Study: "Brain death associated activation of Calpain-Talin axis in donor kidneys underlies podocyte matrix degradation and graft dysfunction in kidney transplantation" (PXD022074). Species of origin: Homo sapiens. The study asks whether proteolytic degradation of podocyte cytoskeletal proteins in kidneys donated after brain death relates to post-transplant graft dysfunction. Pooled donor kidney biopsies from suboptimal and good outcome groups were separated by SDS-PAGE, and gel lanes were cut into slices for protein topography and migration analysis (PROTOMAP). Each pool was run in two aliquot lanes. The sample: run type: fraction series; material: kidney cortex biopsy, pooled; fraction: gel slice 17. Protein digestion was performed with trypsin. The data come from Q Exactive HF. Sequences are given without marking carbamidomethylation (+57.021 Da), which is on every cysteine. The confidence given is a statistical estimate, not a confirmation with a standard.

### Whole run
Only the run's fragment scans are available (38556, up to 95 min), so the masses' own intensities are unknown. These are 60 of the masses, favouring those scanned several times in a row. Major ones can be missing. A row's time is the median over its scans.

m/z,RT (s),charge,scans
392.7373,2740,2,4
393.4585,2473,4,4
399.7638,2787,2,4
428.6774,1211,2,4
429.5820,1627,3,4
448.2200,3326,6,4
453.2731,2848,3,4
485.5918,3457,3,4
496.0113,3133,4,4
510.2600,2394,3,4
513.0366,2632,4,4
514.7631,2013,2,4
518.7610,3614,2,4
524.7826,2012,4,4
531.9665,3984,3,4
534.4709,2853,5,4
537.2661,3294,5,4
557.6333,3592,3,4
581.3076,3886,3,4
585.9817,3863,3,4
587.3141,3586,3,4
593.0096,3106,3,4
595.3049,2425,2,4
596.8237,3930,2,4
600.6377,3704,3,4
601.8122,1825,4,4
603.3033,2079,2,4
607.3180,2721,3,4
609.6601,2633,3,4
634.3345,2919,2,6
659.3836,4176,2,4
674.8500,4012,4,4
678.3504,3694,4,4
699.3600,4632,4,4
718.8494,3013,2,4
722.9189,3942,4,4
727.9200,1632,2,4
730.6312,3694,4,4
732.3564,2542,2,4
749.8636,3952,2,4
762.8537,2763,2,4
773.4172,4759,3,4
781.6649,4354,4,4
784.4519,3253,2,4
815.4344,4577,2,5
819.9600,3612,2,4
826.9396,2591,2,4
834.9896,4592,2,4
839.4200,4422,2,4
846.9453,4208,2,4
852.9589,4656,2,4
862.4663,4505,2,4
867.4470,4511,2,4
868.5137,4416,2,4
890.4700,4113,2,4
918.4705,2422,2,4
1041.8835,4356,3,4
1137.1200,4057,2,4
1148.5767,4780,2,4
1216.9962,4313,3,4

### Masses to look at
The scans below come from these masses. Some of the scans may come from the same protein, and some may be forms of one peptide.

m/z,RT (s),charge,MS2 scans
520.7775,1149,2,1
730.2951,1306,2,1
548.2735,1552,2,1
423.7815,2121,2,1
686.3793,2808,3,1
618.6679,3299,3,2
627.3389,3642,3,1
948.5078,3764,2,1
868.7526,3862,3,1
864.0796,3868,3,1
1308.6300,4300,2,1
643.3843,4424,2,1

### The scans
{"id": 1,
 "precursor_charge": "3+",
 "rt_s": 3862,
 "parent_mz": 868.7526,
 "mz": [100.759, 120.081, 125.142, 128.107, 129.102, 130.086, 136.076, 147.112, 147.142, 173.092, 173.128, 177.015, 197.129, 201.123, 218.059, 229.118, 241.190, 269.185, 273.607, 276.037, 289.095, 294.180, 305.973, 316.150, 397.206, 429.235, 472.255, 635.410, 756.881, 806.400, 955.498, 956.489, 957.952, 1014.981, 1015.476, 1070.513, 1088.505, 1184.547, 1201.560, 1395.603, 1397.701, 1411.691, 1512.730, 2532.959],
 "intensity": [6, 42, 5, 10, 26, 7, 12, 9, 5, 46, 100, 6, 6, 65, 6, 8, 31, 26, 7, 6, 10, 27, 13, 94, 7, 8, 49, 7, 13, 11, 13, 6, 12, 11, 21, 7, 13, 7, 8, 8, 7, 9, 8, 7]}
Proposed peptides: {"SLDLFNCE(me)VTNLNDYRENVFK": "90%"}
Source protein: Acidic leucine-rich nuclear phosphoprotein 32 family member A (ANP32A, P39687)
Peak annotations: 173.13 = a2, 316.15 = b3, 201.12 = b2, 120.08 = Imm-F, 294.18 = y2, 129.10 = y1-H2O, 1015.48 = y16^2 isotope, 1088.51 = y17^2, 955.50 = y7, 756.88 = y12^2, 957.95 = y15^2, 136.08 = Imm-Y, 1014.98 = y16^2, 806.40 = y13^2, 147.11 = y1, 1411.69 = y11, 229.12 = LD internal, 1512.73 = y12, 429.24 = b4, 1184.55 = y9, 130.09 = y1-NH3, 1070.51 = y8, 197.13 = y3^2

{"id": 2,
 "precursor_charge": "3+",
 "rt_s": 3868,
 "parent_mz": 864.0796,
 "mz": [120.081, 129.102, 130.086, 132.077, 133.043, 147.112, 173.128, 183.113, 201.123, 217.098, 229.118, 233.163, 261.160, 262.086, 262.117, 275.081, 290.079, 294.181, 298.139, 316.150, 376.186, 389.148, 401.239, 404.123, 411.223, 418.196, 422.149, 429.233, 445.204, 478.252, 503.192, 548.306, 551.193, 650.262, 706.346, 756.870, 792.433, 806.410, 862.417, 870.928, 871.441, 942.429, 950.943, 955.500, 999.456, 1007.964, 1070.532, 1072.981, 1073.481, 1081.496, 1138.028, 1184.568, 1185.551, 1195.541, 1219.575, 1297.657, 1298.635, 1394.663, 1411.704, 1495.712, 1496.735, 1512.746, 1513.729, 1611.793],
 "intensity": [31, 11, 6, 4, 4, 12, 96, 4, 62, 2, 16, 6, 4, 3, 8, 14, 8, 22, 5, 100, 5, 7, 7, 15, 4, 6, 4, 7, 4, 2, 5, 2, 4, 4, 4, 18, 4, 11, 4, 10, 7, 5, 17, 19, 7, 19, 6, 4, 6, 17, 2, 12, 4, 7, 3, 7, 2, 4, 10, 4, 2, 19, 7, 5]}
Against scan 1, this peptide measures about 14.02 Da lighter. The peaks in common include that scan's y2, y7, y8, y9, y11, y12, y12^2 and y13^2. Shifted by that mass, divided by the ion's charge: that scan's y15^2 to 950.94, y16^2 to 1007.96, y17^2 to 1081.50.
Proposed peptides: {"SLDLFNCEVTNLNDYRENVFK": "99%"}
Source protein: Acidic leucine-rich nuclear phosphoprotein 32 family member A (ANP32A, P39687)
Peak annotations: 316.15 = b3, 173.13 = a2, 201.12 = b2, 120.08 = Imm-F, 294.18 = y2, 1007.96 = y16^2, 955.50 = y7, 1512.75 = y12, 756.87 = y12^2, 1081.50 = y17^2, 950.94 = y15^2, 229.12 = LD internal, 404.12 = NCE internal, 275.08 = NC internal, 147.11 = y1, 1184.57 = y9, 129.10 = y1-H2O, 806.41 = y13^2, 1411.70 = y11, 870.93 = y14^2, 290.08 = CE internal, 262.12 = FN internal, 429.23 = b4, 1297.66 = y10, 401.24 = a4, 389.15 = CEV internal, 1195.54 = y19^2, 999.46 = y16-NH3^2, 1070.53 = y8, 130.09 = y1-NH3, 233.16 = LF-CO internal, 1073.48 = y17-NH3^2 isotope, 942.43 = y15-NH3^2, 503.19 = NCEV internal, 298.14 = b3-H2O, 1611.79 = y13, 376.19 = DLF internal, 422.15 = FNC internal, 792.43 = y6, 411.22 = b4-H2O, 551.19 = FNCE internal, 1495.71 = y12-NH3, 706.35 = y11^2, 133.04 = Imm-C(cam), 1072.98 = y17-NH3^2, 1394.66 = y11-NH3, 862.42 = y14-NH3^2, 261.16 = LF internal, 183.11 = b2-H2O, 262.09 = CE-CO internal, 478.25 = y7^2, 1138.03 = y18^2

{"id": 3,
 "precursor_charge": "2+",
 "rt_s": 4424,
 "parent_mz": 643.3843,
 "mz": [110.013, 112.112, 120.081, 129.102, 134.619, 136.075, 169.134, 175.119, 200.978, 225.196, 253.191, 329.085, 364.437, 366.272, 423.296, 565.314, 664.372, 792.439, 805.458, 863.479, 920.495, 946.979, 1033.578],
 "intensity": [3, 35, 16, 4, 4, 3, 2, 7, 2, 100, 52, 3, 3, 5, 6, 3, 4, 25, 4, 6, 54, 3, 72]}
Proposed peptides: {"(+26)-LLLGAGAVAYGVR": "80%", "other": "20%"}
Source protein: Prohibitin-2 (PHB2, Q99623), if the peptide is right
Peak annotations: 225.20 = a2, 1033.58 = y11, 920.50 = y10, 253.19 = b2, 112.11 = a1, 792.44 = y8, 175.12 = y1, 863.48 = y9, 423.30 = b4, 366.27 = b3, 664.37 = y6, 565.31 = y5, 136.08 = Imm-Y

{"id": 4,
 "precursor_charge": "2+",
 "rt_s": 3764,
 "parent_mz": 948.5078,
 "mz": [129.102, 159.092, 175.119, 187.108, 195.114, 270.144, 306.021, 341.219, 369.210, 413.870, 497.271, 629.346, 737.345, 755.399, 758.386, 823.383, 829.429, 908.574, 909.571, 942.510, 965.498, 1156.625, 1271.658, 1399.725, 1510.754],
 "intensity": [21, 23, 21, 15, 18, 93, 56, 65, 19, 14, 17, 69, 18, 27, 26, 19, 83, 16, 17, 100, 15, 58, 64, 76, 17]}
Proposed peptides: {"(ac)-IGGVQQDTILAEGLHFR": "85%", "other": "15%"}
Source protein: Prohibitin-2 (PHB2, Q99623)
Peak annotations: 942.51 = y8, 270.14 = b3, 829.43 = y7, 1399.73 = y12, 629.35 = y5, 341.22 = a4, 1271.66 = y11, 1156.63 = y10, 755.40 = y13-H2O^2, 758.39 = y6, 175.12 = y1, 369.21 = b4, 823.38 = b8-H2O, 195.11 = b2-H2O, 1510.75 = y13-NH3, 497.27 = b5

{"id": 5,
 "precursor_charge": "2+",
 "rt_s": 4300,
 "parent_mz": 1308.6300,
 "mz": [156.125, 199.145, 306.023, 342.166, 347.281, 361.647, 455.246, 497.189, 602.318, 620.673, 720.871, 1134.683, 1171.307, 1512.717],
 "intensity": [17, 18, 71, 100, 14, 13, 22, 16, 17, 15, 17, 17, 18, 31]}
Proposed peptides: {"(+26)-SLDLFNCEVTNLNDYRENVFK": "40%", "other": "60%"}
Source protein: Acidic leucine-rich nuclear phosphoprotein 32 family member A (ANP32A, P39687), if the peptide is right
Peak annotations: 342.17 = b3, 1512.72 = y12, 455.25 = b4, 199.15 = a2, 602.32 = b5

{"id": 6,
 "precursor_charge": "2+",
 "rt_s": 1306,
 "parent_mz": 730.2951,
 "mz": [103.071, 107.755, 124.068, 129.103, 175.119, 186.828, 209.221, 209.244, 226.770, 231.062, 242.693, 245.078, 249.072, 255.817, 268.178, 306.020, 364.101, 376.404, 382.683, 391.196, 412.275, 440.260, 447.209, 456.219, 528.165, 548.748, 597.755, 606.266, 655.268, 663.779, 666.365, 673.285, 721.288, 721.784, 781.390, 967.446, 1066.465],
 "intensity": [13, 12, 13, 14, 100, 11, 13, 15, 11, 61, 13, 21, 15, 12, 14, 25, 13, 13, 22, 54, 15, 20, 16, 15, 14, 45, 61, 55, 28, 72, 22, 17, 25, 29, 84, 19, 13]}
Proposed peptides: {"(+26)-KREPEDEGEDDD": "65%", "other": "35%"}
Source protein: Acidic leucine-rich nuclear phosphoprotein 32 family member A (ANP32A, P39687), if the peptide is right
Peak annotations: 781.39 = b6, 663.78 = b11^2, 597.76 = b10-NH3^2, 231.06 = y2-H2O, 606.27 = b10^2, 391.20 = b6^2, 548.75 = b9^2, 721.78 = prec-NH3^2, 655.27 = b11-NH3^2, 721.29 = prec-H2O^2, 382.68 = b6-NH3^2, 666.37 = b5, 245.08 = ED internal, 440.26 = b3, 967.45 = b8, 447.21 = b7-NH3^2, 249.07 = y2, 412.28 = a3, 364.10 = y3

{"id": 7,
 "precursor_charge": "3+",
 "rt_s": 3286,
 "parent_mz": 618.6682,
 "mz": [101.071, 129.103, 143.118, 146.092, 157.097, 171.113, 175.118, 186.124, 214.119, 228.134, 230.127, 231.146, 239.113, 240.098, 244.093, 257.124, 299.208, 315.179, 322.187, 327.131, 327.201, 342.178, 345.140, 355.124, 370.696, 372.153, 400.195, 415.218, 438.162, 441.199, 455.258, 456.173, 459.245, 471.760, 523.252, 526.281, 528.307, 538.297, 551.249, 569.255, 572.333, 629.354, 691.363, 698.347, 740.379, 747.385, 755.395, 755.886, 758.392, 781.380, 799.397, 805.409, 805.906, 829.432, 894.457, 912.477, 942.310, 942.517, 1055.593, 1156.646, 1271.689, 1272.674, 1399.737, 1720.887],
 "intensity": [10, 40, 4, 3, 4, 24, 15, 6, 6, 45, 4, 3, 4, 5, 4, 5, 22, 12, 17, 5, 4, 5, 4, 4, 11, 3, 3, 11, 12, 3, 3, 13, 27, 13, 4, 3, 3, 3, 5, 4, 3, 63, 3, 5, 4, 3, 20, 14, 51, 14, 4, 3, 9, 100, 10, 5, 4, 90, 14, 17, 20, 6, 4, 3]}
Against scan 4, the neutral mass is about 42.02 Da lighter. Shared peaks include scan 4's y1, y5, y6, y7, y8, y10 and y12. Moved by the same mass: scan 4's b4 to 327.20, b5 to 455.26.
Proposed peptides: {"IGGVQQDTILAEGLHFR": "99%"}
Source protein: Prohibitin-2 (PHB2, Q99623)
Peak annotations: 829.43 = y7, 942.52 = y8, 629.35 = y5, 758.39 = y6, 228.13 = b3, 129.10 = GV-CO internal, 459.25 = y3, 171.11 = b2, 299.21 = a4, 755.40 = y13-H2O^2, 1271.69 = y11, 322.19 = y2, 1156.65 = y10, 175.12 = y1, 781.38 = b8-H2O, 1055.59 = y9, 755.89 = y13-NH3^2, 471.76 = y8^2, 315.18 = y5^2, 415.22 = y7^2, 370.70 = y6-H2O^2, 101.07 = Imm-Q, 894.46 = b9-H2O, 214.12 = GGV internal, 257.12 = QQ internal, 327.13 = QDT-H2O internal, 698.35 = b7, 912.48 = b9, 342.18 = GGVQ internal, 143.12 = a2, 327.20 = b4, 230.13 = y3^2, 244.09 = QD internal, 740.38 = y6-H2O, 1399.74 = y12, 345.14 = QDT internal, 799.40 = b8, 157.10 = GV internal, 455.26 = b5, 691.36 = y12-H2O^2, 572.33 = y4, 528.31 = y9^2, 372.15 = QQD internal, 805.41 = y14-NH3^2

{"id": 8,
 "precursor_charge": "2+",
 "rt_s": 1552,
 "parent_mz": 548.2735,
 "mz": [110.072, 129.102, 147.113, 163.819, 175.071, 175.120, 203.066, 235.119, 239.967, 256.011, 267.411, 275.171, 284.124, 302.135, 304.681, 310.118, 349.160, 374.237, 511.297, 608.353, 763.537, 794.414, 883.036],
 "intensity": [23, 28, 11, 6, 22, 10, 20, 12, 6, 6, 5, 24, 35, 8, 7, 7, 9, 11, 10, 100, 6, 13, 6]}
Proposed peptides: {"DSVADPHNLK": "99%"}
Source protein: Oxaloacetate tautomerase FAHD2A, mitochondrial (FAHD2A, Q96GK7) (or a close relative)
Peak annotations: 608.35 = y5, 284.12 = b3-H2O, 129.10 = y1-H2O, 110.07 = Imm-H, 175.07 = a2, 203.07 = b2, 794.41 = y7, 235.12 = PH internal, 147.11 = y1, 374.24 = y3, 511.30 = y4, 349.16 = PHN internal, 302.14 = b3, 304.68 = y5^2

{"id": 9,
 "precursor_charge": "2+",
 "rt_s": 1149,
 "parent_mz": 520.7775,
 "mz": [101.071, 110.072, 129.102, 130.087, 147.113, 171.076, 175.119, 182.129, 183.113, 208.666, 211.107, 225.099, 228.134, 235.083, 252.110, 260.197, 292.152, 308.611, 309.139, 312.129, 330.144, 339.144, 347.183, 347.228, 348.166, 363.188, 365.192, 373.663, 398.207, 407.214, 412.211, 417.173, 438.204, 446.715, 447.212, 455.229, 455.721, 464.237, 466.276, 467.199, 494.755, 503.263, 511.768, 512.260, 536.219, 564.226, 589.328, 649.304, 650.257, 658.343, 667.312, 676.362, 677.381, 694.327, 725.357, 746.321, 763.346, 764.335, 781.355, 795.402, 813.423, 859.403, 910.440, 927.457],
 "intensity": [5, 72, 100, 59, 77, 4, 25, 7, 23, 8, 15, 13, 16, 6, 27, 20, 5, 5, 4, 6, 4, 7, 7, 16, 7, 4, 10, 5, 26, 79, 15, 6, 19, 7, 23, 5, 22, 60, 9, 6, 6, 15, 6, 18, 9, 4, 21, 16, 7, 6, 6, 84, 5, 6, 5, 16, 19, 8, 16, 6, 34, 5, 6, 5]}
Proposed peptides: {"INHSNQSIK": "99%"}
Source protein: Armadillo repeat-containing protein 10 (ARMC10, Q8N2F6)
Peak annotations: 129.10 = y1-H2O, 676.36 = y6, 407.21 = y7^2, 147.11 = y1, 110.07 = Imm-H, 464.24 = y8^2, 130.09 = y1-NH3, 813.42 = y7, 252.11 = NH internal, 398.21 = y7-H2O^2, 455.72 = y8-NH3^2, 589.33 = y5, 260.20 = y2, 763.35 = b7-H2O, 512.26 = prec-NH3^2, 781.36 = b7, 228.13 = b2, 347.23 = y3, 211.11 = b2-NH3, 225.10 = HS internal, 365.19 = b3, 764.34 = b7-NH3, 339.14 = NHS internal, 347.18 = b3-H2O, 348.17 = b3-NH3, 910.44 = y8-NH3, 417.17 = SNQS internal, 511.77 = prec-H2O^2, 694.33 = b6, 467.20 = HSNQ internal, 795.40 = y7-H2O, 927.46 = y8, 455.23 = y8-H2O^2, 101.07 = Imm-Q

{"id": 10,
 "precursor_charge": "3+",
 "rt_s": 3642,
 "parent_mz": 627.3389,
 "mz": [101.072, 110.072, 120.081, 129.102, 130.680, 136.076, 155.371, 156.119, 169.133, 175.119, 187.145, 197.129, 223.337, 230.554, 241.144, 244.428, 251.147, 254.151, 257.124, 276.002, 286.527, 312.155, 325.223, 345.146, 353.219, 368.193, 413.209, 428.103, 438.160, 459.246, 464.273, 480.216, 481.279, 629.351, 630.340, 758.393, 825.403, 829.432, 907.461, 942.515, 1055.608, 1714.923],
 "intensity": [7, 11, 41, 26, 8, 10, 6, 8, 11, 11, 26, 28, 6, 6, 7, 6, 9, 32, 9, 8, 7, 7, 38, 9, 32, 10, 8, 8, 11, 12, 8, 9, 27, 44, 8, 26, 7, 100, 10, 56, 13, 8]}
Against scan 7, this peptide measures about 26.01 Da heavier. Shared peaks include that scan's y1, y3, y5, y6, y7, y8 and y9. Moved by the same mass: that scan's b2 to 197.13, b3 to 254.15, b4 to 353.22, b5 to 481.28, b8 to 825.40.
Proposed peptides: {"(+26)-IGGVQQDTILAEGLHFR": "90%"}
Source protein: Prohibitin-2 (PHB2, Q99623)
Peak annotations: 829.43 = y7, 942.52 = y8, 629.35 = y5, 120.08 = Imm-F, 325.22 = a4, 353.22 = b4, 254.15 = b3, 197.13 = b2, 481.28 = b5, 758.39 = y6, 1055.61 = y9, 459.25 = y3, 175.12 = y1, 169.13 = a2, 110.07 = Imm-H, 257.12 = QQ internal, 825.40 = b8, 101.07 = Imm-Q

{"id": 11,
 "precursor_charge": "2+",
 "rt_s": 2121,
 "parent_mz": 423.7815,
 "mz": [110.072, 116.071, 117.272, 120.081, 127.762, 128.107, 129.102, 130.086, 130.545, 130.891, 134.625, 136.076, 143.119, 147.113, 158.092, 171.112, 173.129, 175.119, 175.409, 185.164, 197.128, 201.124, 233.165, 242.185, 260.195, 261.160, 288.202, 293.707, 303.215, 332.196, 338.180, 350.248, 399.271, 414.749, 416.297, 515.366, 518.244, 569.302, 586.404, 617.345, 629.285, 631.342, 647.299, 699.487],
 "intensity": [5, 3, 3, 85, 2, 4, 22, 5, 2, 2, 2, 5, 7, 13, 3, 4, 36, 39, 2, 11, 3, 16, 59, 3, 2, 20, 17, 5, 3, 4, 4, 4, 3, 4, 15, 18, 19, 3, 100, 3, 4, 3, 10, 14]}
Proposed peptides: {"FLAVLKR": "99%"}
Source protein: Estradiol 17-beta-dehydrogenase 11 (HSD17B11, Q8NBQ5)
Peak annotations: 586.40 = y5, 120.08 = Imm-F, 233.17 = a2, 175.12 = y1, 261.16 = b2, 515.37 = y4, 416.30 = y3, 699.49 = y6, 143.12 = AV-CO internal, 293.71 = y5^2, 350.25 = y6^2, 332.20 = b3, 171.11 = AV internal, 399.27 = y3-NH3, 242.19 = LK internal, 158.09 = y1-NH3, 303.22 = y2

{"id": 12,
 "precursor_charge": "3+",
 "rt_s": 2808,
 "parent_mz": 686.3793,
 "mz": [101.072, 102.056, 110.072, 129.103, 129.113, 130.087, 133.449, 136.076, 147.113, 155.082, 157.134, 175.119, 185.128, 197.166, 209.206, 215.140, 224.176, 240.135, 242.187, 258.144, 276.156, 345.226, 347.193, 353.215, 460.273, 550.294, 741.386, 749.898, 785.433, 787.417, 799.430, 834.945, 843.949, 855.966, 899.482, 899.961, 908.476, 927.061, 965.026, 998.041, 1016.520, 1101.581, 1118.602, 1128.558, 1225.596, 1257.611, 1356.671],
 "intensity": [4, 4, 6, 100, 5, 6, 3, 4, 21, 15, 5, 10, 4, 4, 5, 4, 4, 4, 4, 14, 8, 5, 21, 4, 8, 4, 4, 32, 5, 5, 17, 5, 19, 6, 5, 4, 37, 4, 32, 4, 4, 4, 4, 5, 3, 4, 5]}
Proposed peptides: {"KLELSDNRVSGGLEVLAEK": "99%"}
Source protein: Acidic leucine-rich nuclear phosphoprotein 32 family member A (ANP32A, P39687)
Peak annotations: 129.10 = y1-H2O, 908.48 = y17^2, 749.90 = b14^2, 965.03 = y18^2, 347.19 = y3, 147.11 = y1, 843.95 = y16^2, 799.43 = b15^2, 258.14 = y2-H2O, 460.27 = y4, 276.16 = y2, 855.97 = b16^2, 130.09 = y1-NH3, 834.95 = y16-H2O^2, 787.42 = y15^2, 157.13 = LA-CO internal, 899.48 = y17-H2O^2, 129.11 = Imm-R, 185.13 = LA internal, 224.18 = b2-H2O, 242.19 = b2, 102.06 = Imm-E, 741.39 = b14-NH3^2, 899.96 = y17-NH3^2, 353.22 = b3-H2O

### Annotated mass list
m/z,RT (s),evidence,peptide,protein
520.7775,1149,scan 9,INHSNQSIK,ARMC10
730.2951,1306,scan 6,(+26)-KREPEDEGEDDD (uncertain),"ANP32A, if the peptide is right"
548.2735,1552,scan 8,DSVADPHNLK,FAHD2A (or a close relative)
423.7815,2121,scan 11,FLAVLKR,HSD17B11
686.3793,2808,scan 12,KLELSDNRVSGGLEVLAEK,ANP32A
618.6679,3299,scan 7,IGGVQQDTILAEGLHFR,PHB2
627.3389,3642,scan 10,(+26)-IGGVQQDTILAEGLHFR,PHB2
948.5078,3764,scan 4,(ac)-IGGVQQDTILAEGLHFR,PHB2
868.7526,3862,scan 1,SLDLFNCE(me)VTNLNDYRENVFK,ANP32A
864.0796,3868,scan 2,SLDLFNCEVTNLNDYRENVFK,ANP32A
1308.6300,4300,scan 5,(+26)-SLDLFNCEVTNLNDYRENVFK (only a guess),"ANP32A, if the peptide is right"
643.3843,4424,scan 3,(+26)-LLLGAGAVAYGVR (uncertain),"PHB2, if the peptide is right"

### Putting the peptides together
- Scans 1, 2 and 12: 2 peptides of Acidic leucine-rich nuclear phosphoprotein 32 family member A (ANP32A, P39687). These scans cover residues 68-86 and 117-137 of its 249 residues. Scans 5 and 6 may belong here too.